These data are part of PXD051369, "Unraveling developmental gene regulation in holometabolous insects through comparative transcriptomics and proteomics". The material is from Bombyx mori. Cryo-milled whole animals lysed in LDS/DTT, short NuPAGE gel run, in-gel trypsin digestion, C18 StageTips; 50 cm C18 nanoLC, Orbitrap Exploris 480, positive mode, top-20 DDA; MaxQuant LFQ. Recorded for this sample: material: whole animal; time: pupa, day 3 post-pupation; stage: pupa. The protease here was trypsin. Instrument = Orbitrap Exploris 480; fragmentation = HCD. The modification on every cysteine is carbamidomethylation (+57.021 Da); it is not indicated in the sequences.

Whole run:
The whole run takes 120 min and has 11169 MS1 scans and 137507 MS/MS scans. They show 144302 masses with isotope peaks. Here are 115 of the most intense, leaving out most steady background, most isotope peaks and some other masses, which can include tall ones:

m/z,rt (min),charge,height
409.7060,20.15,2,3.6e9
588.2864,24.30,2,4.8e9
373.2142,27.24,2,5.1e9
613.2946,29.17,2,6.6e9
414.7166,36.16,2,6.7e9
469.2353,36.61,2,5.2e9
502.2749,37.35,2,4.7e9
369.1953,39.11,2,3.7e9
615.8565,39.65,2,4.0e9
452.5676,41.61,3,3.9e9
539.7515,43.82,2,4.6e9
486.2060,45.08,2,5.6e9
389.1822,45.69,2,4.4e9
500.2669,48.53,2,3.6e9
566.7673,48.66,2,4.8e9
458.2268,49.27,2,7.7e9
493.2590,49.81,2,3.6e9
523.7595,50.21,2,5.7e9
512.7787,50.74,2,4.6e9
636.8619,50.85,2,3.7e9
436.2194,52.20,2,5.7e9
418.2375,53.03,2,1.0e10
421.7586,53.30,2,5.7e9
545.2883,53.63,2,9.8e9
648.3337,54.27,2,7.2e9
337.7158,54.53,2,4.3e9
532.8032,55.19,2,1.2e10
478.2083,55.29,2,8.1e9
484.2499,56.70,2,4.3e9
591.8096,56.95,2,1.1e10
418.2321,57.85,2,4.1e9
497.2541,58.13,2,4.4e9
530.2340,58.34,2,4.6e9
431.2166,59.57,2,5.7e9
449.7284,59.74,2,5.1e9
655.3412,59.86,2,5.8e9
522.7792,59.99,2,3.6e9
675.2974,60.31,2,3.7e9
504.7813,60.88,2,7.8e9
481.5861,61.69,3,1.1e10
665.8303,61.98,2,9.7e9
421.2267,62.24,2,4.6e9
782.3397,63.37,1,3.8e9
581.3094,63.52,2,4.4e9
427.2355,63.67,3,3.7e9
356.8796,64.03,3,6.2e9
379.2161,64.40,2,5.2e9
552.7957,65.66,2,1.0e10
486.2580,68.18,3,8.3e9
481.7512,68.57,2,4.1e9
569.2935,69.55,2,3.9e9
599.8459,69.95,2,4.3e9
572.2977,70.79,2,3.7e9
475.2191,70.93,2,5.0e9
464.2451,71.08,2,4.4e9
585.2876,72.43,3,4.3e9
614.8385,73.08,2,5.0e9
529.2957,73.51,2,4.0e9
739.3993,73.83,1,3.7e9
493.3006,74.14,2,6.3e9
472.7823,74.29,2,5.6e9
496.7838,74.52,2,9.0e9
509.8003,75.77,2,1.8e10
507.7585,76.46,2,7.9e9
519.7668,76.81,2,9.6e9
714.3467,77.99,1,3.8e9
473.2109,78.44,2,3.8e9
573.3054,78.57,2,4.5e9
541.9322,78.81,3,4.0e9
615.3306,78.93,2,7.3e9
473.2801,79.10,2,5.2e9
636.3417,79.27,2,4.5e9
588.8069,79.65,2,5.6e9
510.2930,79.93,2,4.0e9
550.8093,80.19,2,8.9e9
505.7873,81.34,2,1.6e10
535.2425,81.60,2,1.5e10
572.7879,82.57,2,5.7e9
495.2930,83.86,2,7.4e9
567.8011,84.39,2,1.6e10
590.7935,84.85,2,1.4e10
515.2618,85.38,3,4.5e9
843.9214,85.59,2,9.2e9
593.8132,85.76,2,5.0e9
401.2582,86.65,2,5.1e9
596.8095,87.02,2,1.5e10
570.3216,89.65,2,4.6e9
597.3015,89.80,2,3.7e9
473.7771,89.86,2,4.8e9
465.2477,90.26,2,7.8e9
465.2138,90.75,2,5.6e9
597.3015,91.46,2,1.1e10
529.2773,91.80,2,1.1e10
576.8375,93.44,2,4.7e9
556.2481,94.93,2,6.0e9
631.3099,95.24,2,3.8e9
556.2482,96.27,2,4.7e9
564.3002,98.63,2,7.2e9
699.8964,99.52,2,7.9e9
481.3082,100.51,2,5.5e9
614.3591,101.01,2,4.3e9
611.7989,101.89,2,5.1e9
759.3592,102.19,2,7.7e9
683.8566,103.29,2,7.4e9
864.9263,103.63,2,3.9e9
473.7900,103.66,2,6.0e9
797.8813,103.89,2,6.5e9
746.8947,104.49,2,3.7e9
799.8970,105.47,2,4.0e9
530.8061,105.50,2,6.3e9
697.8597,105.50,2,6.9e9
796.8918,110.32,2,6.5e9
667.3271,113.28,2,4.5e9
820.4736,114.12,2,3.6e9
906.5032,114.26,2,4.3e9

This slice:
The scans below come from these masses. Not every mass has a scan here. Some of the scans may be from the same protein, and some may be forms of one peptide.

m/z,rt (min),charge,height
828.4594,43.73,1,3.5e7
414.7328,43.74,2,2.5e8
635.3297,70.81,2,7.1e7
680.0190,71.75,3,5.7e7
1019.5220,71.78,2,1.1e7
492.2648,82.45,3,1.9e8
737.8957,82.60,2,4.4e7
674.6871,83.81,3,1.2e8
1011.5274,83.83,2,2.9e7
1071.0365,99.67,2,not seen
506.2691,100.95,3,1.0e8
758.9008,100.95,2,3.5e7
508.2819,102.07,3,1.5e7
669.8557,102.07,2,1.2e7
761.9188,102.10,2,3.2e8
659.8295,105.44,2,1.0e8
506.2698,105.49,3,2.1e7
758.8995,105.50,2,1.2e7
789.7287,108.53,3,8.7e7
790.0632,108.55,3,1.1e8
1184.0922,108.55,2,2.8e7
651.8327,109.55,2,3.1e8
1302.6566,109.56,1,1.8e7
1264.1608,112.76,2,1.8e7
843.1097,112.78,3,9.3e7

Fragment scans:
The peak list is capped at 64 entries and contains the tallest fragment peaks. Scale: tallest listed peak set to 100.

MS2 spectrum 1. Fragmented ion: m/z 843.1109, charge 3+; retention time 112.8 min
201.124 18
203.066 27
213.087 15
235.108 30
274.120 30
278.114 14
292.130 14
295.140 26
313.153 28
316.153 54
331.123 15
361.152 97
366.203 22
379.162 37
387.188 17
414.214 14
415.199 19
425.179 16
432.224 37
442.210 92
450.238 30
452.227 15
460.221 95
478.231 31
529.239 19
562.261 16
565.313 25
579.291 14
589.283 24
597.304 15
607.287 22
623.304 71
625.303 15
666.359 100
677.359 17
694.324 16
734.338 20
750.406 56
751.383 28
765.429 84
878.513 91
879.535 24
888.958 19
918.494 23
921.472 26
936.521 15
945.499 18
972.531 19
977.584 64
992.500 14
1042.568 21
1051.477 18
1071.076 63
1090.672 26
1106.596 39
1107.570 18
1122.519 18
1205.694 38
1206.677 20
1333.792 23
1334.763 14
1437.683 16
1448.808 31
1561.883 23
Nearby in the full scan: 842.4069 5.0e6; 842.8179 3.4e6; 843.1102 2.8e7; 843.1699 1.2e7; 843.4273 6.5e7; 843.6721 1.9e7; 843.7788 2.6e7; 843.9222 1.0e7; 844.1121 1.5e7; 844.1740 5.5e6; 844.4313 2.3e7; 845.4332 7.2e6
Matched peaks:
* 203.066 = b2
* 316.153 = b3
* 387.188 = b4
* 452.227 = y3
* 565.313 = y4
* 666.359 = y5
* 765.429 = y6
* 878.513 = y7
* 936.521 = y15(2+)
* 977.584 = y8
* 1042.568 = y17(2+)
* 1071.076 = y18(2+)
* 1090.672 = y9
* 1106.596 = y19(2+)
* 1205.694 = y10
* 1333.792 = y11
* 1448.808 = y12
* 1561.883 = y13
Match: SDIAGPDYFLDKDIVLVTINYR (confidence 99%)
From: Carboxylic ester hydrolase (692374, B2ZDZ0)

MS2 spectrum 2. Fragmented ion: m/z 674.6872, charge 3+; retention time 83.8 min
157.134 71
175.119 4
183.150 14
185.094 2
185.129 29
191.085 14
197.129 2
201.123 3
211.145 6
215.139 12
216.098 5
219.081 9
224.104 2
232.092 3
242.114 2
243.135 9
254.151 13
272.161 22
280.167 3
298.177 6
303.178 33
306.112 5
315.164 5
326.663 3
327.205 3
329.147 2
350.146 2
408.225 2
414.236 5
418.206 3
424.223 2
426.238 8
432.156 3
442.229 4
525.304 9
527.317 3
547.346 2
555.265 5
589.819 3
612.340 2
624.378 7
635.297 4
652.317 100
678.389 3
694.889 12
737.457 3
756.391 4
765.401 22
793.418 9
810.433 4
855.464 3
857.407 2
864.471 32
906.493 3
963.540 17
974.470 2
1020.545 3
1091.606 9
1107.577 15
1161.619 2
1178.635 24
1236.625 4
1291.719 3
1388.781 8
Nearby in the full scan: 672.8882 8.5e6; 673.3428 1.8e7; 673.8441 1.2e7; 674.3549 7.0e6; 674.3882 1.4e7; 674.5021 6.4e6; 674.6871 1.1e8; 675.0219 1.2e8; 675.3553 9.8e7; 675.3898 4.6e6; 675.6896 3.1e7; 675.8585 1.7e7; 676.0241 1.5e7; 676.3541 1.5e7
Matched peaks:
* 157.134 = a2
* 175.119 = y1
* 183.150 = internal PI-28
* 185.094 = internal SP
* 185.129 = b2
* 191.085 = internal SM-28
* 201.123 = internal IS
* 211.145 = internal PI
* 216.098 = internal SQ
* 219.081 = internal SM
* 224.104 = internal GSP-18
* 232.092 = internal SGS
* 242.114 = internal GSP
* 254.151 = b3-18
* 272.161 = b3
* 280.167 = internal SPI-18
* 298.177 = internal SPI
* 303.178 = y2
* 306.112 = internal SMS
* 326.663 = y5(2+)
* 327.205 = internal QVV
* 329.147 = internal SGSP
* 350.146 = internal PHD
* 414.236 = internal SQVV
* 418.206 = y3
* 424.223 = y7-17(2+)
* 426.238 = internal PISQ
* 525.304 = internal PISQV
* 555.265 = y4
* 589.819 = y10(2+)
* 624.378 = internal PISQVV
* 635.297 = y5-17
* 652.317 = y5
* 694.889 = y12(2+)
* 765.401 = y6
* 810.433 = y15(2+)
* 864.471 = y7
* 963.540 = y8
* 1091.606 = y9
* 1178.635 = y10
* 1291.719 = y11
* 1388.781 = y12
Match: AISMSGSPISQVVIPHDQR (confidence 99%)
From: Carboxylic ester hydrolase (692374, B2ZDZ0)

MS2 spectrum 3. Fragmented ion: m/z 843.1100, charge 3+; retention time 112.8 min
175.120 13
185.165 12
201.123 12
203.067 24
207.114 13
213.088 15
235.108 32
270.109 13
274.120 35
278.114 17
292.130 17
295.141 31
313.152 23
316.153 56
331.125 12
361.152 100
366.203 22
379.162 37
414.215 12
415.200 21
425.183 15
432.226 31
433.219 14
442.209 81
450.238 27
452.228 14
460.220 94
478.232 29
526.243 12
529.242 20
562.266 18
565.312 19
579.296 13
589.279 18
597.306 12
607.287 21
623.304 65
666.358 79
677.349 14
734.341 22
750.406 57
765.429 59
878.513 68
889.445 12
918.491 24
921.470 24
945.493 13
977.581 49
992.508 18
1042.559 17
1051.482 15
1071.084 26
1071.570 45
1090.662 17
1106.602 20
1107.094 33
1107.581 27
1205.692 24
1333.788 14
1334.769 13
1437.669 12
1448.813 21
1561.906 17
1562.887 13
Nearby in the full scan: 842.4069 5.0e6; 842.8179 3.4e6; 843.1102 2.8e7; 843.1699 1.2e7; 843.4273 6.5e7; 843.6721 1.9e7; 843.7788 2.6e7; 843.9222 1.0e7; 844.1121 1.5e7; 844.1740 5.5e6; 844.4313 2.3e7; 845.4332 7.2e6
The same precursor as scan 1 and at about the same time. Recurring here: scan 1's y8, y9, y10, y11, y12, y13, y17(2+) and y19(2+).
Matched peaks:
* 175.120 = y1
* 203.067 = b2
* 270.109 = internal GPD
* 316.153 = b3
* 452.228 = y3
* 565.312 = y4
* 666.358 = y5
* 765.429 = y6
* 878.513 = y7
* 977.581 = y8
* 1042.559 = y17(2+)
* 1090.662 = y9
* 1106.602 = y19(2+)
* 1107.094 = y19(2+) isotope
* 1205.692 = y10
* 1333.788 = y11
* 1437.669 = b13
* 1448.813 = y12
* 1561.906 = y13
Match: SDIAGPDYFLDKDIVLVTINYR (confidence 99%)
From: Carboxylic ester hydrolase (692374, B2ZDZ0)

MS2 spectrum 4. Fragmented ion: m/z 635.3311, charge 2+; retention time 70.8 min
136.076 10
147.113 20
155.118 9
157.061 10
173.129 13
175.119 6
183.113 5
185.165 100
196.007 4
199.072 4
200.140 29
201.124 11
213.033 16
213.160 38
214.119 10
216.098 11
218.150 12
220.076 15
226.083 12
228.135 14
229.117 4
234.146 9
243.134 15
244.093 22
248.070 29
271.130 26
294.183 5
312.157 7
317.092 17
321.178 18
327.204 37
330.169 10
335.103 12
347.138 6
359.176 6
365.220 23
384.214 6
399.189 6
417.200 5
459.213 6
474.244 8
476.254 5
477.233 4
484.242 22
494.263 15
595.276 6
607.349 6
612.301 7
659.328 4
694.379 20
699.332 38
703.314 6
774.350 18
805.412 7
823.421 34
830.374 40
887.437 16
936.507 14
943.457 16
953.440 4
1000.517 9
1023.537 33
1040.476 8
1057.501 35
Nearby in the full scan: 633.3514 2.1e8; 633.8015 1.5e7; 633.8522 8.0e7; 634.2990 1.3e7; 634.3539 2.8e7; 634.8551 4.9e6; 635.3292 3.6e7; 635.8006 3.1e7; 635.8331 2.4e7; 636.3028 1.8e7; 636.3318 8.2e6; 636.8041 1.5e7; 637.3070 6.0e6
Matched peaks:
* 136.076 = imm(Y)
* 147.113 = y1
* 185.165 = a2
* 200.140 = internal NL-28
* 213.160 = b2
* 214.119 = internal VN
* 216.098 = internal SQ
* 228.135 = internal NL
* 234.146 = y2
* 321.178 = y3
* 327.204 = b3
* 347.138 = internal MSQ
* 359.176 = internal NLM
* 484.242 = y4
* 595.276 = y5-17
* 612.301 = y5
* 699.332 = y6
* 830.374 = y7
* 943.457 = y8
* 1040.476 = y9-17
* 1057.501 = y9
Match: LVNLMSQYSSK (confidence 99%)
From: Carboxylic ester hydrolase (692374, B2ZDZ0)

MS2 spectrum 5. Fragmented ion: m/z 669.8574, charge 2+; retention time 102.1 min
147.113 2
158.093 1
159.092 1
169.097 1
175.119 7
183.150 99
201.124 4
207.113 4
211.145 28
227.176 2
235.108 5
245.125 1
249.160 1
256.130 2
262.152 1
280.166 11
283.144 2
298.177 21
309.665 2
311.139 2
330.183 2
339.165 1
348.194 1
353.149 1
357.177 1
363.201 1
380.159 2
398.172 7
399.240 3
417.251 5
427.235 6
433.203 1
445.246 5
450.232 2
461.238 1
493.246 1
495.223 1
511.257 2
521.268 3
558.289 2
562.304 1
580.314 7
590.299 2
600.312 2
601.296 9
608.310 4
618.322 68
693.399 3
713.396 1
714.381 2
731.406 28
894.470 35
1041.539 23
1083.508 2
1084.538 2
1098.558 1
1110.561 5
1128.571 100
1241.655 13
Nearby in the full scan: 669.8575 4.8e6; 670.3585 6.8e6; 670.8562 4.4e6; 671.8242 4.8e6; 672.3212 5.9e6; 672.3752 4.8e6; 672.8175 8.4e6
Matched peaks:
* 158.093 = y1-17
* 169.097 = internal PA
* 175.119 = y1
* 183.150 = a2
* 201.124 = internal IS
* 207.113 = internal SF-28
* 211.145 = b2
* 235.108 = internal SF
* 245.125 = y2-17
* 256.130 = internal PAS
* 262.152 = y2
* 280.166 = b3-18
* 283.144 = internal FY-28
* 298.177 = b3
* 309.665 = y6(2+)
* 311.139 = internal FY
* 330.183 = internal ISF-18
* 348.194 = internal ISF
* 357.177 = internal PAST
* 363.201 = y3
* 380.159 = internal SFY-18
* 398.172 = internal SFY
* 417.251 = a4
* 427.235 = b4-18
* 433.203 = y4-17
* 445.246 = b4
* 450.232 = y4
* 511.257 = internal ISFY
* 521.268 = y5
* 580.314 = a5
* 590.299 = b5-18
* 600.312 = y6-18
* 601.296 = y6-17
* 608.310 = b5
* 618.322 = y6
* 713.396 = y7-18
* 714.381 = y7-17
* 731.406 = y7
* 894.470 = y8
* 1041.539 = y9
* 1110.561 = y10-18
* 1128.571 = y10
* 1241.655 = y11
Match: PISFYLPASTSR (confidence 99%)
From: Carboxylic ester hydrolase (692374, B2ZDZ0)

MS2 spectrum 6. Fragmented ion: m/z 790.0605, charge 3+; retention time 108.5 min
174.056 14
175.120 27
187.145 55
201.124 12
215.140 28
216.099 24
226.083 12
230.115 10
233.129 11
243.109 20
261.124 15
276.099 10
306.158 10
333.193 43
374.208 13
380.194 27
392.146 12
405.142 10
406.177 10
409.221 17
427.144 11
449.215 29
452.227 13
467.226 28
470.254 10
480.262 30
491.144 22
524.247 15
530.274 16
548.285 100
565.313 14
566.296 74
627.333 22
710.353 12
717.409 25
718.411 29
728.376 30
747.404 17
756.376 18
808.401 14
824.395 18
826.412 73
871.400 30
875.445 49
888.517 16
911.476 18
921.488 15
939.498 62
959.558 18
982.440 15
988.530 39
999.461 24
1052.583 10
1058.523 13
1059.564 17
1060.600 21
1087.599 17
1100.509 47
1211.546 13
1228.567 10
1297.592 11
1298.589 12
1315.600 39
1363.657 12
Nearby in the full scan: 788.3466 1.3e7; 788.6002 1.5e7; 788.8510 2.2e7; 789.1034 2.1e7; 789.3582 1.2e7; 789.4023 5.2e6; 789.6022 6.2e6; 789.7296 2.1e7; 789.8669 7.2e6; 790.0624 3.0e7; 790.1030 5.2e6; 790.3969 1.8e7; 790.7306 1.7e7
Matched peaks:
* 201.124 = internal IS
* 215.140 = a2
* 216.099 = internal SQ
* 230.115 = internal QT
* 233.129 = internal PY-28
* 261.124 = internal PY
* 333.193 = y2
* 374.208 = internal PYI
* 380.194 = b3
* 392.146 = internal DEF
* 449.215 = b4-18
* 467.226 = b4
* 470.254 = b8(2+)
* 480.262 = y3
* 548.285 = b5-18
* 566.296 = b5
* 627.333 = y4
* 756.376 = y5
* 808.401 = b7-18
* 826.412 = b7
* 871.400 = y6
* 921.488 = b8-18
* 939.498 = b8
* 982.440 = y7-17
* 999.461 = y7
* 1052.583 = b9
* 1100.509 = y8
* 1211.546 = y9-17
* 1228.567 = y9
* 1297.592 = y10-18
* 1298.589 = y10-18 isotope
* 1315.600 = y10
Match: EIHSVPYIISQTQDEFFWK at M+1 (confidence 99%)
From: Carboxylic ester hydrolase (692374, B2ZDZ0)

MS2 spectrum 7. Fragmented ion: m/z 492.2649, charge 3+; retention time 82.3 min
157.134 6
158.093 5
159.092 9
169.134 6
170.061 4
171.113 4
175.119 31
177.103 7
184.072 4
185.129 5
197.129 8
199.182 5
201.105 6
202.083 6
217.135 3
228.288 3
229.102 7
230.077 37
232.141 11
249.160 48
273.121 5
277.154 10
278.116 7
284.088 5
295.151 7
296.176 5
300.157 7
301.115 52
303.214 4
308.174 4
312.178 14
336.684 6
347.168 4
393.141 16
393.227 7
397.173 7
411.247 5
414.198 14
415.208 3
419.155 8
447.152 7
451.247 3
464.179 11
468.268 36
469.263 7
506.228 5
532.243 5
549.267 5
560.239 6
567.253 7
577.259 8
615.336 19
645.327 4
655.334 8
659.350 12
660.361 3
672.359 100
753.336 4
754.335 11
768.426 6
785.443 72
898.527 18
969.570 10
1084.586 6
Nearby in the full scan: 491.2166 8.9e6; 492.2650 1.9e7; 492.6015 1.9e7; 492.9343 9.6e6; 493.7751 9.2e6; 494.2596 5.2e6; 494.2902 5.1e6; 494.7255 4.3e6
Matched peaks:
* 157.134 = internal AI-28
* 158.093 = y1-17
* 171.113 = internal IG
* 175.119 = y1
* 185.129 = internal AI
* 202.083 = internal ND-28
* 230.077 = internal ND
* 249.160 = a2
* 277.154 = b2
* 278.116 = internal YN
* 295.151 = y2-17
* 300.157 = internal DAI
* 301.115 = internal NDA
* 308.174 = y5(2+)
* 312.178 = y2
* 336.684 = y6(2+)
* 393.141 = internal YND
* 393.227 = y7(2+)
* 411.247 = y3
* 414.198 = internal NDAI
* 451.247 = y4-17
* 464.179 = internal YNDA
* 468.268 = y4
* 506.228 = b4
* 549.267 = a5
* 560.239 = b5-17
* 577.259 = b5
* 615.336 = y5
* 655.334 = y6-17
* 672.359 = y6
* 768.426 = y7-17
* 785.443 = y7
* 898.527 = y8
* 969.570 = y9
* 1084.586 = y10
Match: LYNDAIIGFGVHR (confidence 99%)
From: Carboxylic ester hydrolase (692374, B2ZDZ0)

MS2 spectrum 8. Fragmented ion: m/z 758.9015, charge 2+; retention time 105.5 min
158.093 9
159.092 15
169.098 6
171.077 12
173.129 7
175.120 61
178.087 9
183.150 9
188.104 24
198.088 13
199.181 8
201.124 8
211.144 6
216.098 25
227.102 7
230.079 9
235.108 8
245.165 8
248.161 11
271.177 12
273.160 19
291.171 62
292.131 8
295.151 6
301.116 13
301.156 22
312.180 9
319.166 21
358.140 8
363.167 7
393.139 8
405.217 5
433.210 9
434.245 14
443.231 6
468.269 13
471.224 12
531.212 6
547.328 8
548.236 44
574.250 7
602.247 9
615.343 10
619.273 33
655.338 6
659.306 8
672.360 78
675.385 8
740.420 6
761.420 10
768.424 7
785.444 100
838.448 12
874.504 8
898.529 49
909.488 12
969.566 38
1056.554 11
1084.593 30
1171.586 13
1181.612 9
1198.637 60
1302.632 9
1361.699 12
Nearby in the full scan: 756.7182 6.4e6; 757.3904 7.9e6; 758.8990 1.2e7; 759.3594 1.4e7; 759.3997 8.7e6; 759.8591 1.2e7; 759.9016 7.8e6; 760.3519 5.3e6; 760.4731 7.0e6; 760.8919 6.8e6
Compared with scan 7, the neutral mass is about 42.02 Da heavier. The peaks in common include scan 7's y2, y4, y5, y6, y7, y8, y9 and y10. Shifted by that mass: scan 7's b2 to 319.166, b4 to 548.236, b5 to 619.273.
Matched peaks:
* 158.093 = y1-17
* 175.120 = y1
* 230.079 = internal ND
* 291.171 = a2
* 295.151 = y2-17
* 301.116 = internal NDA
* 301.156 = b2-18
* 312.180 = y2
* 319.166 = b2
* 393.139 = internal YND
* 405.217 = a3
* 433.210 = b3
* 468.269 = y4
* 531.212 = b4-17
* 548.236 = b4
* 602.247 = b5-17
* 615.343 = y5
* 619.273 = b5
* 655.338 = y6-17
* 672.360 = y6
* 768.424 = y7-17
* 785.444 = y7
* 898.529 = y8
* 969.566 = y9
* 1084.593 = y10
* 1181.612 = y11-17
* 1198.637 = y11
* 1361.699 = y12
Match: [+42.0106]-LYNDAIIGFGVHR (confidence 80%)
From: Carboxylic ester hydrolase (692374, B2ZDZ0), if the peptide is right

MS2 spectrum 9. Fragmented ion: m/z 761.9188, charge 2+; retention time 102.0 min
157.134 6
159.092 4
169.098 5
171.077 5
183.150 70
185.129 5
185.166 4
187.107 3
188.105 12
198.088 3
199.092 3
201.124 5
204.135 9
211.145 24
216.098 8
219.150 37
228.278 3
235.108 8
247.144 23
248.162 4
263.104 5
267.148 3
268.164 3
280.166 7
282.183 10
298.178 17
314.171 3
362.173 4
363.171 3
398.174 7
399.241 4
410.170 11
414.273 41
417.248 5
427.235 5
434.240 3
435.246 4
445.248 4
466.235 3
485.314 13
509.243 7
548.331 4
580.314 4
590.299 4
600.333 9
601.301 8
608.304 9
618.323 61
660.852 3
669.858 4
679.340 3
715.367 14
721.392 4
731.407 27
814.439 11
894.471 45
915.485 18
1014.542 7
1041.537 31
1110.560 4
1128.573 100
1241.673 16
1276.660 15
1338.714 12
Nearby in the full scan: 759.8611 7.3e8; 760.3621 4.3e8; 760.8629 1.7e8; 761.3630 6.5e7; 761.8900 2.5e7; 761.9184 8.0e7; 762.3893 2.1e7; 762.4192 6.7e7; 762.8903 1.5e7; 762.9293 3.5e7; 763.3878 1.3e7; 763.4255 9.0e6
Relative to scan 5, the neutral mass is about 184.12 Da heavier. The two peak together, so the shorter may have broken off the longer in the ion source. Recurring here: scan 5's y6, y7, y8, y9 and y10.
Matched peaks:
* 157.134 = a2
* 169.098 = internal AP
* 183.150 = internal PI-28
* 185.129 = b2
* 201.124 = internal IS
* 211.145 = internal PI
* 235.108 = internal SF
* 280.166 = internal PIS-18
* 282.183 = b3
* 298.178 = internal PIS
* 398.174 = internal SFY
* 445.248 = internal PISF
* 601.301 = y6-17
* 618.323 = y6
* 660.852 = y12-18(2+)
* 669.858 = y12(2+)
* 721.392 = internal PISFYL
* 731.407 = y7
* 894.471 = y8
* 1041.537 = y9
* 1110.560 = y10-18
* 1128.573 = y10
* 1338.714 = y12
Match: IAPISFYLPASTSR (confidence 99%)
From: Carboxylic ester hydrolase (692374, B2ZDZ0)
Apparently also in the isolation window: VFFDVTVDDAPLGK, 2+, precursor 761.89. Ions: y2 204.135, b2 247.144, y4 414.273, y5 485.314, b4 509.243, y6 600.333, y7 715.367, y8 814.439, y9 915.485

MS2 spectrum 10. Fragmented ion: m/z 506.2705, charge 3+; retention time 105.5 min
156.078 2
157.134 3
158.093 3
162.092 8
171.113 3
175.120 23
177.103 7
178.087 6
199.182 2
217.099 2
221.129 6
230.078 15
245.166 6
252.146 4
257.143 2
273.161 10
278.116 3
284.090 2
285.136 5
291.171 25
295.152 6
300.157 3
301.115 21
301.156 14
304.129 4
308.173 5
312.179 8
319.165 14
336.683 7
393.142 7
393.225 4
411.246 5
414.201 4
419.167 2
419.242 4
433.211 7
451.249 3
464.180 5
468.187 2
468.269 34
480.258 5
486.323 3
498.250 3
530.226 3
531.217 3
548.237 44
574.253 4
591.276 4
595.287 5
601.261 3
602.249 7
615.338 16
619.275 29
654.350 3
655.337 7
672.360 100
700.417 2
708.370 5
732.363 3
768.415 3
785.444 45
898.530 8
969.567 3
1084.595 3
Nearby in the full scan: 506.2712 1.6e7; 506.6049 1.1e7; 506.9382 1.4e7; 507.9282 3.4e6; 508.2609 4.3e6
Against scan 7, this peptide measures about 42.02 Da heavier. The peaks in common include scan 7's y5(2+), y6, y6(2+), y7, y7(2+), y8, y9 and y10. Shifted by that mass: scan 7's b2 to 319.165, b4 to 548.237, b5 to 619.275.
Matched peaks:
* 158.093 = y1-17
* 171.113 = internal IG
* 175.120 = y1
* 230.078 = internal ND
* 278.116 = internal YN
* 291.171 = a2
* 295.152 = y2-17
* 300.157 = internal DAI
* 301.115 = internal NDA
* 301.156 = b2-18
* 308.173 = y5(2+)
* 312.179 = y2
* 319.165 = b2
* 336.683 = y6(2+)
* 393.142 = internal YND
* 393.225 = y7(2+)
* 411.246 = y3
* 414.201 = internal NDAI
* 433.211 = b3
* 464.180 = internal YNDA
* 468.269 = y4
* 530.226 = b4-18
* 548.237 = b4
* 591.276 = a5
* 601.261 = b5-18
* 602.249 = b5-17
* 615.338 = y5
* 619.275 = b5
* 655.337 = y6-17
* 672.360 = y6
* 732.363 = b6
* 768.415 = y7-17
* 785.444 = y7
* 898.530 = y8
* 969.567 = y9
* 1084.595 = y10
Match: [+42.0106]-LYNDAIIGFGVHR (confidence 90%)
From: Carboxylic ester hydrolase (692374, B2ZDZ0)

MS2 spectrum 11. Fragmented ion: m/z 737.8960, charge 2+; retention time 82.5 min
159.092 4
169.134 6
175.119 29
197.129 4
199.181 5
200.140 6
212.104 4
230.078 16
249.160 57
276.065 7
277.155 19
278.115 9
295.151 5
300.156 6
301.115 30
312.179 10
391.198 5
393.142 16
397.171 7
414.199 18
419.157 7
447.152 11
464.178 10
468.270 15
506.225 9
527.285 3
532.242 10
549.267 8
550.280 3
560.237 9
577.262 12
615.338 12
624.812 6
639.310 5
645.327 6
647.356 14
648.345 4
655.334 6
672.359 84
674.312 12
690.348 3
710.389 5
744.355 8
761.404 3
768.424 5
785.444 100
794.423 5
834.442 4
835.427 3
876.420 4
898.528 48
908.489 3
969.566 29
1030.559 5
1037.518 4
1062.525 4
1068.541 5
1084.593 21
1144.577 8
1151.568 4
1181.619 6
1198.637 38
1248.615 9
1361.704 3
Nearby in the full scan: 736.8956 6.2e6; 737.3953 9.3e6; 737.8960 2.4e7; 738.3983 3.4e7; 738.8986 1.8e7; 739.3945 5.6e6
The same neutral mass as scan 7, in a different charge state and at about the same time. Recurring here: scan 7's y2, y4, y5, y6, y7, y8, y9 and y10.
Matched peaks:
* 175.119 = y1
* 230.078 = internal ND
* 249.160 = a2
* 277.155 = b2
* 278.115 = internal YN
* 295.151 = y2-17
* 300.156 = internal DAI
* 301.115 = internal NDA
* 312.179 = y2
* 391.198 = b3
* 393.142 = internal YND
* 414.199 = internal NDAI
* 464.178 = internal YNDA
* 468.270 = y4
* 506.225 = b4
* 549.267 = a5
* 560.237 = b5-17
* 577.262 = b5
* 615.338 = y5
* 655.334 = y6-17
* 672.359 = y6
* 690.348 = b6
* 768.424 = y7-17
* 785.444 = y7
* 898.528 = y8
* 969.566 = y9
* 1084.593 = y10
* 1181.619 = y11-17
* 1198.637 = y11
* 1361.704 = y12
Match: LYNDAIIGFGVHR (confidence 99%)
From: Carboxylic ester hydrolase (692374, B2ZDZ0)

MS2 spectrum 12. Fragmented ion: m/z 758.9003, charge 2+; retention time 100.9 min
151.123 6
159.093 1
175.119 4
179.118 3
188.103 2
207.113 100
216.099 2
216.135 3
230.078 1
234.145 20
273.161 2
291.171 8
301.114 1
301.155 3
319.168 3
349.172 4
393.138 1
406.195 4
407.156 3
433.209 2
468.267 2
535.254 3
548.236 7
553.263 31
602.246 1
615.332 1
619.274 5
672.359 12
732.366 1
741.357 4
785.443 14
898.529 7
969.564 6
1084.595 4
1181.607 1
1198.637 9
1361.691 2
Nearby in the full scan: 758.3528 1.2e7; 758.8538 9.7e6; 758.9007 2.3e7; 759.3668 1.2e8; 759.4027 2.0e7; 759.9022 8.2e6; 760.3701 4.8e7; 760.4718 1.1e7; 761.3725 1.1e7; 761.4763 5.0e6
The same neutral mass as scan 10, in a different charge state, but 5 min earlier. Shared peaks include scan 10's y1, y4, y5, y6, y7, y8, y9 and y10.
Matched peaks:
* 175.119 = y1
* 291.171 = a2
* 301.114 = internal NDA
* 301.155 = b2-18
* 319.168 = b2
* 393.138 = internal YND
* 433.209 = b3
* 468.267 = y4
* 548.236 = b4
* 602.246 = b5-17
* 615.332 = y5
* 619.274 = b5
* 672.359 = y6
* 785.443 = y7
* 898.529 = y8
* 969.564 = y9
* 1084.595 = y10
* 1181.607 = y11-17
* 1198.637 = y11
* 1361.691 = y12
Match: [+42.0106]-LYNDAIIGFGVHR (confidence 85%)
From: Carboxylic ester hydrolase (692374, B2ZDZ0)

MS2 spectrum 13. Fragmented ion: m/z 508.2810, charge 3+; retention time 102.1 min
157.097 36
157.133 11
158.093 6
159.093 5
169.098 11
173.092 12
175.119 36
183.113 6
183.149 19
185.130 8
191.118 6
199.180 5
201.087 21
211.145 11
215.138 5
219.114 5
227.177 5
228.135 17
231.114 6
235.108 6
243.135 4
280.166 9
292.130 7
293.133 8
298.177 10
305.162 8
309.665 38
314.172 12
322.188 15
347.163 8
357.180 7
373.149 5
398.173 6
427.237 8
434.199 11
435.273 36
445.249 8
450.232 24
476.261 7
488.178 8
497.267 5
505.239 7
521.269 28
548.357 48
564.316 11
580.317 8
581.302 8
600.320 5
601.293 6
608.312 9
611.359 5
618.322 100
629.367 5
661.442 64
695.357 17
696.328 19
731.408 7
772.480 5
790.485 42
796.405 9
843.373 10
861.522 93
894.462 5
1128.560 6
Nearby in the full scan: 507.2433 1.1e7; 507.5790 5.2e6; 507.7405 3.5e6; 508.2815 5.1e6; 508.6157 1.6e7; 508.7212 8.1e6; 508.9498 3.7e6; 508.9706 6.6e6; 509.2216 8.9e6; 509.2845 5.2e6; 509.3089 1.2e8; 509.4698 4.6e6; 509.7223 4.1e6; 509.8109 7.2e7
Same neutral mass as scan 9, in a different charge state and at about the same time. The peaks in common include scan 9's b2, y6, y7 and y8.
Matched peaks:
* 157.133 = a2
* 158.093 = y1-17
* 175.119 = y1
* 185.130 = b2
* 280.166 = internal PIS-18
* 298.177 = internal PIS
* 309.665 = y6(2+)
* 357.180 = internal PAST
* 398.173 = internal SFY
* 445.249 = internal PISF
* 450.232 = y4
* 521.269 = y5
* 601.293 = y6-17
* 608.312 = internal PISFY
* 611.359 = b6-18
* 618.322 = y6
* 629.367 = b6
* 731.408 = y7
* 894.462 = y8
Match: IAPISFYLPASTSR (confidence 99%)
From: Carboxylic ester hydrolase (692374, B2ZDZ0)

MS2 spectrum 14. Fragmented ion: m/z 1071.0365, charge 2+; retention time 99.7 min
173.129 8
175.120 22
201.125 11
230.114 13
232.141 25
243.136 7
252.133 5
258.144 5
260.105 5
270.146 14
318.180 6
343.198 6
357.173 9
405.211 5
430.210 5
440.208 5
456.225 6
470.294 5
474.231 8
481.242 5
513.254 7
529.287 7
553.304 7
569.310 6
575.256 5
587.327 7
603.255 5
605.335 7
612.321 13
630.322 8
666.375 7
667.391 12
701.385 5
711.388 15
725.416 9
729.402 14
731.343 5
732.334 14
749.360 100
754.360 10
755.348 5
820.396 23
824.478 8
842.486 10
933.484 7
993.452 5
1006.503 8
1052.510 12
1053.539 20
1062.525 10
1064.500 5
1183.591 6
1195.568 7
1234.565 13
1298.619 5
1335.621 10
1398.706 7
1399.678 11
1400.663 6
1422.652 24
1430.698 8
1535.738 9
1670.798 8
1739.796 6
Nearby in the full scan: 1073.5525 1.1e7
Matched peaks:
* 173.129 = a2
* 201.125 = b2
* 258.144 = internal SLG
* 270.146 = b3-18
* 318.180 = internal LGF
* 481.242 = y4
* 587.327 = b6-18
* 603.255 = internal PGNNGY
* 605.335 = b6
* 732.334 = y7-17
* 749.360 = y7
* 820.396 = y8
* 933.484 = y9
* 1062.525 = y10
* 1234.565 = y12
* 1335.621 = y13
* 1422.652 = y14
* 1535.738 = y15
Match: LSSLGFLSTGDELAPGNNGYK at M+1 (confidence 99%)
From: Carboxylic ester hydrolase (692374, B2ZDZ0)

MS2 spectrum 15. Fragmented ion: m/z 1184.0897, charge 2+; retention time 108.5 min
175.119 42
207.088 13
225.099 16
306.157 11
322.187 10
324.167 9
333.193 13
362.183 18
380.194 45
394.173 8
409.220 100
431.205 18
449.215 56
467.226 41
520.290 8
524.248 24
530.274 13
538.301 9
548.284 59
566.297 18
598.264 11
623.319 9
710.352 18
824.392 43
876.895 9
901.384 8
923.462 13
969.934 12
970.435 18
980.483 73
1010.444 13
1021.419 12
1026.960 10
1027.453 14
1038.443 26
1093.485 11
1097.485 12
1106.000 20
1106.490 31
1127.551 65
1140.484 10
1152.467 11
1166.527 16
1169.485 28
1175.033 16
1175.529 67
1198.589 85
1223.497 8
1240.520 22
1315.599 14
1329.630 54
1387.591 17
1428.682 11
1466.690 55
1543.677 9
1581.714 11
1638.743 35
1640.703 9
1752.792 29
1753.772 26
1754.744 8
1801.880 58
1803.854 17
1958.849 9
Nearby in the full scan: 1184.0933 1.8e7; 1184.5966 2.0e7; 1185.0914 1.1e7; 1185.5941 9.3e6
Matched peaks:
* 306.157 = internal HSV-18
* 324.167 = internal HSV
* 333.193 = y2
* 362.183 = b3-18
* 380.194 = b3
* 449.215 = b4-18
* 467.226 = b4
* 538.301 = a5
* 548.284 = b5-18
* 566.297 = b5
* 1315.599 = y10
* 1428.682 = y11
* 1801.880 = y14
Match: EIHSVPYIISQTQDEFFWK (confidence 90%)
From: Carboxylic ester hydrolase (692374, B2ZDZ0)

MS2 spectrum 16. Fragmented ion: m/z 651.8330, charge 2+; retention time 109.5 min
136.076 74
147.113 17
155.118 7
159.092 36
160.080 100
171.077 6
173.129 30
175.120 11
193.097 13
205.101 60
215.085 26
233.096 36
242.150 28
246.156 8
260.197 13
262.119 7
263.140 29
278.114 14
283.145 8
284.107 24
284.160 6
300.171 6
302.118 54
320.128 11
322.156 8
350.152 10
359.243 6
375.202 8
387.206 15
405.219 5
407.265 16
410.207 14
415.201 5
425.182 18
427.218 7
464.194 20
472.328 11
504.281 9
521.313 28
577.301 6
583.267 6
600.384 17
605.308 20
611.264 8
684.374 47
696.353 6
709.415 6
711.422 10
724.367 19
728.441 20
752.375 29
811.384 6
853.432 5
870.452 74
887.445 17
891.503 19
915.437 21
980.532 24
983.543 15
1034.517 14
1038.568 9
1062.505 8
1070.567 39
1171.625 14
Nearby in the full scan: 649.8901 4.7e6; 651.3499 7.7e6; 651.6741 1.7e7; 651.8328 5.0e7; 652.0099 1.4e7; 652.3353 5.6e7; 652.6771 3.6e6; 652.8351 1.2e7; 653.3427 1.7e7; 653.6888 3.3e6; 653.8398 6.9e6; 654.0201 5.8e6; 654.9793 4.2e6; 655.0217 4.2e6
Matched peaks:
* 136.076 = imm(Y)
* 147.113 = y1
* 159.092 = imm(W)
* 205.101 = a2
* 215.085 = b2-18
* 233.096 = b2
* 260.197 = y2
* 262.119 = internal NF
* 278.114 = internal YN
* 300.171 = internal IW
* 302.118 = b3-18
* 320.128 = b3
* 322.156 = internal WY-28
* 350.152 = internal WY
* 375.202 = internal NFL
* 387.206 = internal SIW
* 407.265 = y3
* 415.201 = b4-18
* 425.182 = internal YNF
* 427.218 = y6-17(2+)
* 464.194 = internal WYN
* 504.281 = y4-17
* 521.313 = y4
* 577.301 = y9-18(2+)
* 611.264 = internal WYNF
* 684.374 = y5
* 853.432 = y6-17
* 870.452 = y6
* 983.543 = y7
* 1070.567 = y8
* 1171.625 = y9
Match: MTSIWYNFLK (confidence 99%)
From: Carboxylic ester hydrolase (692374, B2ZDZ0)
Apparently also in the isolation window: RGEVYFYFYQQLLAR, 3+, precursor 651.67. Ions: y1 175.120, y2 246.156, y3 359.243, y4 472.328, y5 600.384, b5 605.308, y6 728.441, b6 752.375, y7 891.503, b7 915.437, y8 1038.568, b8 1062.505

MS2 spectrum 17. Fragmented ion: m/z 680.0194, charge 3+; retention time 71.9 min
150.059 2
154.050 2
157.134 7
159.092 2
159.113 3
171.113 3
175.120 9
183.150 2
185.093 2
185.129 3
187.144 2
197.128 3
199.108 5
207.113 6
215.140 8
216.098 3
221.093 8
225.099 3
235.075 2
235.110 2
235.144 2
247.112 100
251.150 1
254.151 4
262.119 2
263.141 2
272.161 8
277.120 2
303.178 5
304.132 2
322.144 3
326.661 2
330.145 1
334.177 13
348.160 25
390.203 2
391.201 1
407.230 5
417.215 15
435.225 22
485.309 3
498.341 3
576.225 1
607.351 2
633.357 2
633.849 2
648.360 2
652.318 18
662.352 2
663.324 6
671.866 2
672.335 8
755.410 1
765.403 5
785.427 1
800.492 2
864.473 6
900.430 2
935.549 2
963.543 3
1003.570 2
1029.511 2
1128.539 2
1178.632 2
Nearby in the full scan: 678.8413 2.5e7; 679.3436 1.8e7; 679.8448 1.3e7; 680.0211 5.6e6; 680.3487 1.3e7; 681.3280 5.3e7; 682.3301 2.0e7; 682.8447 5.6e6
Relative to scan 2, this peptide measures about 16.00 Da heavier. Recurring here: scan 2's y1, y2, y5, y5(2+), y6, y7, y8 and y10.
Matched peaks:
* 157.134 = a2
* 175.120 = y1
* 185.129 = b2
* 254.151 = b3-18
* 272.161 = b3
* 303.178 = y2
* 326.661 = y5(2+)
* 652.318 = y5
* 765.403 = y6
* 864.473 = y7
* 963.543 = y8
* 1178.632 = y10
Match: AISM[+15.9949]SGSPISQVVIPHDQR (confidence 99%)
From: Carboxylic ester hydrolase (692374, B2ZDZ0)

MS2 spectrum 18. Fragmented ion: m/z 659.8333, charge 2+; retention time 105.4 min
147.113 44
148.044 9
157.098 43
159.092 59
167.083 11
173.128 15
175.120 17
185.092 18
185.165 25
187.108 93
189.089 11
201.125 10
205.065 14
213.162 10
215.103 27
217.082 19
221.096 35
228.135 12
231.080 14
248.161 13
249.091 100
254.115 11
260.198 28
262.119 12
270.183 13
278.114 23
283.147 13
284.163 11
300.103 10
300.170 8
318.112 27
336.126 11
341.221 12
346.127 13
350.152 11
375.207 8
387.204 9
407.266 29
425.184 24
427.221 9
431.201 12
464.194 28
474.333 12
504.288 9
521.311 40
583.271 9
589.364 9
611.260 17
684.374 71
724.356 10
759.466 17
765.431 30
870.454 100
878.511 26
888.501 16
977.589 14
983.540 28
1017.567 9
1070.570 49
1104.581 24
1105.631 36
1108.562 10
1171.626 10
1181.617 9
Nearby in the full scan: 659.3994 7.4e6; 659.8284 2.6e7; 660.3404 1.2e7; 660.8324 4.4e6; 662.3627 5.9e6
Against scan 16, this peptide measures about 16.00 Da heavier. The peaks in common include scan 16's y2, y3, y4, y5, y6, y7, y8 and y9. Shifted by that mass: that scan's b2 to 249.091, b3 to 336.126.
Matched peaks:
* 147.113 = y1
* 159.092 = imm(W)
* 173.128 = internal SI-28
* 185.092 = b2-64
* 189.089 = internal TS
* 201.125 = internal SI
* 221.096 = a2
* 231.080 = b2-18
* 249.091 = b2
* 260.198 = y2
* 262.119 = internal NF
* 278.114 = internal YN
* 300.170 = internal IW
* 318.112 = b3-18
* 336.126 = b3
* 350.152 = internal WY
* 387.204 = internal SIW
* 407.266 = y3
* 425.184 = internal YNF
* 427.221 = y6-17(2+)
* 431.201 = b4-18
* 464.194 = internal WYN
* 504.288 = y4-17
* 521.311 = y4
* 611.260 = internal WYNF
* 684.374 = y5
* 870.454 = y6
* 983.540 = y7
* 1070.570 = y8
* 1171.626 = y9
Match: M[+15.9949]TSIWYNFLK (confidence 90%)
From: Carboxylic ester hydrolase (692374, B2ZDZ0)

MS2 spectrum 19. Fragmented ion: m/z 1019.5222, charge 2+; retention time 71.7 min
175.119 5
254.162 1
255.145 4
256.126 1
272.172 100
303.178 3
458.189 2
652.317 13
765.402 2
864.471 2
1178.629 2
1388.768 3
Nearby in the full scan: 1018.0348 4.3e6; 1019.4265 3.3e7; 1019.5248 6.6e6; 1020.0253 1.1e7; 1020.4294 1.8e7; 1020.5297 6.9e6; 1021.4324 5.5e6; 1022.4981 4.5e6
Same neutral mass as scan 17, at another charge and at about the same time. Shared peaks include scan 17's y1, y2, y5, y6, y7 and y10.
Matched peaks:
* 175.119 = y1
* 303.178 = y2
* 652.317 = y5
* 765.402 = y6
* 864.471 = y7
* 1178.629 = y10
* 1388.768 = y12
Match: AISM[+15.9949]SGSPISQVVIPHDQR (confidence 90%)
From: Carboxylic ester hydrolase (692374, B2ZDZ0)

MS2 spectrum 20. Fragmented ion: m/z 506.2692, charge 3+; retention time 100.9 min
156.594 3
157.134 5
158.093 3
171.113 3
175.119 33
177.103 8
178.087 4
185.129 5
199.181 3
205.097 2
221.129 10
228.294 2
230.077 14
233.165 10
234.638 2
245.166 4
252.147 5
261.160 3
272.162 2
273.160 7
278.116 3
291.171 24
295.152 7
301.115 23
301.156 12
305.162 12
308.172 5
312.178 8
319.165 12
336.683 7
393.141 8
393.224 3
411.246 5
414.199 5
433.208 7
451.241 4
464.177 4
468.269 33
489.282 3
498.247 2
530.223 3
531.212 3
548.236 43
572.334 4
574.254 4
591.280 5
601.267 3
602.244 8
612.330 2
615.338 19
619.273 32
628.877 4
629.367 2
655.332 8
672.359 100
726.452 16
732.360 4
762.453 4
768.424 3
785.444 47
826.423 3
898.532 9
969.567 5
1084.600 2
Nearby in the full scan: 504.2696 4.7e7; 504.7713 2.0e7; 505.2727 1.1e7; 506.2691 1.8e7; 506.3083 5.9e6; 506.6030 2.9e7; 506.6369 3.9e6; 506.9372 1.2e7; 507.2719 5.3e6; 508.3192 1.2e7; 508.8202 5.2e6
Same neutral mass as scan 12, at another charge and at about the same time. The peaks in common include that scan's y1, y4, y5, y6, y7, y8, y9 and y10.
Matched peaks:
* 156.594 = y2(2+)
* 157.134 = internal AI-28
* 158.093 = y1-17
* 171.113 = internal IG
* 175.119 = y1
* 177.103 = internal GF-28
* 185.129 = internal AI
* 205.097 = internal GF
* 230.077 = internal ND
* 234.638 = y4(2+)
* 278.116 = internal YN
* 291.171 = a2
* 295.152 = y2-17
* 301.115 = internal NDA
* 301.156 = b2-18
* 308.172 = y5(2+)
* 312.178 = y2
* 319.165 = b2
* 336.683 = y6(2+)
* 393.141 = internal YND
* 393.224 = y7(2+)
* 411.246 = y3
* 414.199 = internal NDAI
* 433.208 = b3
* 451.241 = y4-17
* 464.177 = internal YNDA
* 468.269 = y4
* 530.223 = b4-18
* 531.212 = b4-17
* 548.236 = b4
* 591.280 = a5
* 601.267 = b5-18
* 602.244 = b5-17
* 615.338 = y5
* 619.273 = b5
* 655.332 = y6-17
* 672.359 = y6
* 732.360 = b6
* 768.424 = y7-17
* 785.444 = y7
* 898.532 = y8
* 969.567 = y9
* 1084.600 = y10
Match: [+42.0106]-LYNDAIIGFGVHR (confidence 90%)
From: Carboxylic ester hydrolase (692374, B2ZDZ0)

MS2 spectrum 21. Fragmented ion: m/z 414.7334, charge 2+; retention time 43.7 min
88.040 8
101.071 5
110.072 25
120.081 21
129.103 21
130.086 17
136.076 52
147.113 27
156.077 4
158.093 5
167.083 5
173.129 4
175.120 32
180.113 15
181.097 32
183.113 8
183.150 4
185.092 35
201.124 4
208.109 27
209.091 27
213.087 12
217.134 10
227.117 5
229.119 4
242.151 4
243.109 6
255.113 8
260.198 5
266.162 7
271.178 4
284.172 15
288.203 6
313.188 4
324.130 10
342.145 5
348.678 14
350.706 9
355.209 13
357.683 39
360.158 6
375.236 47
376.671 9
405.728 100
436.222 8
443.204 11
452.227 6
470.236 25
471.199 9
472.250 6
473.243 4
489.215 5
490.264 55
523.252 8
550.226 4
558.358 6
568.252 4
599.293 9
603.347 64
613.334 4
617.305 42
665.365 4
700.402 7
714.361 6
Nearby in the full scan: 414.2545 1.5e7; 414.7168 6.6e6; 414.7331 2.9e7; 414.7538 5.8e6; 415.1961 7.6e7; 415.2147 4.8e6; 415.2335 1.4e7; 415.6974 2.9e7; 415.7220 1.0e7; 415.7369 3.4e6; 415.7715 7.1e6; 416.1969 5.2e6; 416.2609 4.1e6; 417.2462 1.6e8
Matched peaks:
* 88.040 = imm(D)
* 101.071 = a1
* 158.093 = y1-17
* 173.129 = internal SI-28
* 175.120 = y1
* 183.113 = internal SI-18
* 201.124 = internal SI
* 208.109 = b2-18
* 209.091 = b2-17
* 229.119 = internal LD
* 271.178 = y2-17
* 288.203 = y2
* 350.706 = y6(2+)
* 375.236 = y3
* 405.728 = precursor-18(2+)
* 436.222 = b4-18
* 472.250 = y4-18
* 490.264 = y4
* 523.252 = b5-18
* 603.347 = y5
* 700.402 = y6
Match: QPLDSIR (confidence 98%)
From: Carboxylic ester hydrolase (692374, B2ZDZ0)

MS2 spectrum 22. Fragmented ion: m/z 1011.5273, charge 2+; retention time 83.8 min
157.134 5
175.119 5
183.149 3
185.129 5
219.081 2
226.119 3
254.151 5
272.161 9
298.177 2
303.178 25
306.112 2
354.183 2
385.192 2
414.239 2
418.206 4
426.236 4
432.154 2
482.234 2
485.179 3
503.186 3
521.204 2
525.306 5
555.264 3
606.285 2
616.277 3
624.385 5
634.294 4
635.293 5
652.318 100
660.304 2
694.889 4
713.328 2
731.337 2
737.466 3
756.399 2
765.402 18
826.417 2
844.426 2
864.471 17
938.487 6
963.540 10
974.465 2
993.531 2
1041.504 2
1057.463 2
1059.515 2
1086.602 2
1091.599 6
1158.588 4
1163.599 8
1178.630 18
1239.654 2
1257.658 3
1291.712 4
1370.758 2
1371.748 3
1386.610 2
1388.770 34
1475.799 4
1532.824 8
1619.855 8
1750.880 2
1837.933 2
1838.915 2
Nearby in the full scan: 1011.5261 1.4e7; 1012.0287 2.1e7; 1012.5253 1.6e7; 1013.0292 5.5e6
The same neutral mass as scan 2, in a different charge state and at about the same time. The peaks in common include scan 2's y6, y7, y8, y9, y10, y11, y12 and y12(2+).
Matched peaks:
* 157.134 = a2
* 175.119 = y1
* 185.129 = b2
* 219.081 = internal SM
* 254.151 = b3-18
* 272.161 = b3
* 298.177 = internal SPI
* 303.178 = y2
* 306.112 = internal SMS
* 385.192 = b4-18
* 414.239 = internal SQVV
* 418.206 = y3
* 426.236 = internal PISQ
* 525.306 = internal PISQV
* 555.264 = y4
* 616.277 = b7-18
* 634.294 = b7
* 635.293 = y5-17
* 652.318 = y5
* 694.889 = y12(2+)
* 713.328 = b8-18
* 731.337 = b8
* 765.402 = y6
* 826.417 = b9-18
* 844.426 = b9
* 864.471 = y7
* 963.540 = y8
* 1041.504 = b11-18
* 1059.515 = b11
* 1091.599 = y9
* 1158.588 = b12
* 1178.630 = y10
* 1239.654 = b13-18
* 1257.658 = b13
* 1291.712 = y11
* 1371.748 = y12-17
* 1388.770 = y12
* 1475.799 = y13
* 1532.824 = y14
* 1619.855 = y15
* 1750.880 = y16
* 1837.933 = y17
Match: AISMSGSPISQVVIPHDQR (confidence 99%)
From: Carboxylic ester hydrolase (692374, B2ZDZ0)

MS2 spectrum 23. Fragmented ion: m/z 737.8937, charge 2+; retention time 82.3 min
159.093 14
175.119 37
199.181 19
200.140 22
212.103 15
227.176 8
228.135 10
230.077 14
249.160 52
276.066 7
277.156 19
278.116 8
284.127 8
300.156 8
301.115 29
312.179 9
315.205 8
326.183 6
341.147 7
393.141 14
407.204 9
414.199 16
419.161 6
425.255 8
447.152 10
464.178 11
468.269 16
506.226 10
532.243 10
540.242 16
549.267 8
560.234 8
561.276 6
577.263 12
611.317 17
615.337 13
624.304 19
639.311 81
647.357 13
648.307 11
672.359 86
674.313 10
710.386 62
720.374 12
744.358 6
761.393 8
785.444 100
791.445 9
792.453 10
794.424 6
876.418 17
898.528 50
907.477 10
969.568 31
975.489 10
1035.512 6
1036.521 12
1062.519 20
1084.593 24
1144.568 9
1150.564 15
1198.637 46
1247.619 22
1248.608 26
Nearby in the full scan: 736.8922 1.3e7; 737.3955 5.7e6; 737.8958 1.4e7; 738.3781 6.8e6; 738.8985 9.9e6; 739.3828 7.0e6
The same neutral mass as scan 7, at another charge and at about the same time. The peaks in common include scan 7's y2, y4, y5, y6, y7, y8, y9 and y10.
Matched peaks:
* 175.119 = y1
* 199.181 = internal II-28
* 227.176 = internal II
* 230.077 = internal ND
* 249.160 = a2
* 277.156 = b2
* 278.116 = internal YN
* 300.156 = internal DAI
* 301.115 = internal NDA
* 312.179 = y2
* 393.141 = internal YND
* 414.199 = internal NDAI
* 464.178 = internal YNDA
* 468.269 = y4
* 506.226 = b4
* 549.267 = a5
* 560.234 = b5-17
* 577.263 = b5
* 615.337 = y5
* 672.359 = y6
* 785.444 = y7
* 898.528 = y8
* 969.568 = y9
* 1084.593 = y10
* 1198.637 = y11
Match: LYNDAIIGFGVHR (confidence 99%)
From: Carboxylic ester hydrolase (692374, B2ZDZ0)

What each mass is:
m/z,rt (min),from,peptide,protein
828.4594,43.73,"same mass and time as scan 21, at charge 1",QPLDSIR,Carboxylic ester hydrolase (B2ZDZ0)
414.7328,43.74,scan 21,QPLDSIR,Carboxylic ester hydrolase (B2ZDZ0)
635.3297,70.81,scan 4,LVNLMSQYSSK,Carboxylic ester hydrolase (B2ZDZ0)
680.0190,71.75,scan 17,AISM[+15.9949]SGSPISQVVIPHDQR,Carboxylic ester hydrolase (B2ZDZ0)
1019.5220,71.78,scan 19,AISM[+15.9949]SGSPISQVVIPHDQR,Carboxylic ester hydrolase (B2ZDZ0)
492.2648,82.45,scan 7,LYNDAIIGFGVHR,Carboxylic ester hydrolase (B2ZDZ0)
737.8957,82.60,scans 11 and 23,LYNDAIIGFGVHR,Carboxylic ester hydrolase (B2ZDZ0)
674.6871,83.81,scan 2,AISMSGSPISQVVIPHDQR,Carboxylic ester hydrolase (B2ZDZ0)
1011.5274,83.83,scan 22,AISMSGSPISQVVIPHDQR,Carboxylic ester hydrolase (B2ZDZ0)
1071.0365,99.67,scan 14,LSSLGFLSTGDELAPGNNGYK at M+1,Carboxylic ester hydrolase (B2ZDZ0)
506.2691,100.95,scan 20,[+42.0106]-LYNDAIIGFGVHR,Carboxylic ester hydrolase (B2ZDZ0)
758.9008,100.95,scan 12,[+42.0106]-LYNDAIIGFGVHR,Carboxylic ester hydrolase (B2ZDZ0)
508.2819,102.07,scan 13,IAPISFYLPASTSR,Carboxylic ester hydrolase (B2ZDZ0)
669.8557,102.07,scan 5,PISFYLPASTSR,Carboxylic ester hydrolase (B2ZDZ0)
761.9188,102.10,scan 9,IAPISFYLPASTSR,Carboxylic ester hydrolase (B2ZDZ0)
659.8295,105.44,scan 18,M[+15.9949]TSIWYNFLK,Carboxylic ester hydrolase (B2ZDZ0)
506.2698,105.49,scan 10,[+42.0106]-LYNDAIIGFGVHR,Carboxylic ester hydrolase (B2ZDZ0)
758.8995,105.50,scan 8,[+42.0106]-LYNDAIIGFGVHR (uncertain),"Carboxylic ester hydrolase (B2ZDZ0), if the peptide is right"
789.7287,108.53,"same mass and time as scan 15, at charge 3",EIHSVPYIISQTQDEFFWK,Carboxylic ester hydrolase (B2ZDZ0)
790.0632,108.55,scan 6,EIHSVPYIISQTQDEFFWK at M+1,Carboxylic ester hydrolase (B2ZDZ0)
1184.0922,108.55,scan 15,EIHSVPYIISQTQDEFFWK,Carboxylic ester hydrolase (B2ZDZ0)
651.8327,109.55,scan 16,MTSIWYNFLK,Carboxylic ester hydrolase (B2ZDZ0)
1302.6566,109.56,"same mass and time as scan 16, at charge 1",MTSIWYNFLK,Carboxylic ester hydrolase (B2ZDZ0)
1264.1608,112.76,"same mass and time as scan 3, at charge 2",SDIAGPDYFLDKDIVLVTINYR,Carboxylic ester hydrolase (B2ZDZ0)
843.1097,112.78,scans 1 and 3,SDIAGPDYFLDKDIVLVTINYR,Carboxylic ester hydrolase (B2ZDZ0)

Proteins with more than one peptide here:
- Scans 1, 2, 3, 4, 5, 6, 7, 9, 10, 11, 12, 13, 14, 15, 16, 17, 18, 19, 20, 21, 22 and 23: 10 peptides of Carboxylic ester hydrolase (692374, B2ZDZ0). These scans cover residues 154-196, 247-265, 332-338, 341-359, 380-393, 422-445 and 505-514 of its 571 residues. Scan 8 may belong here too.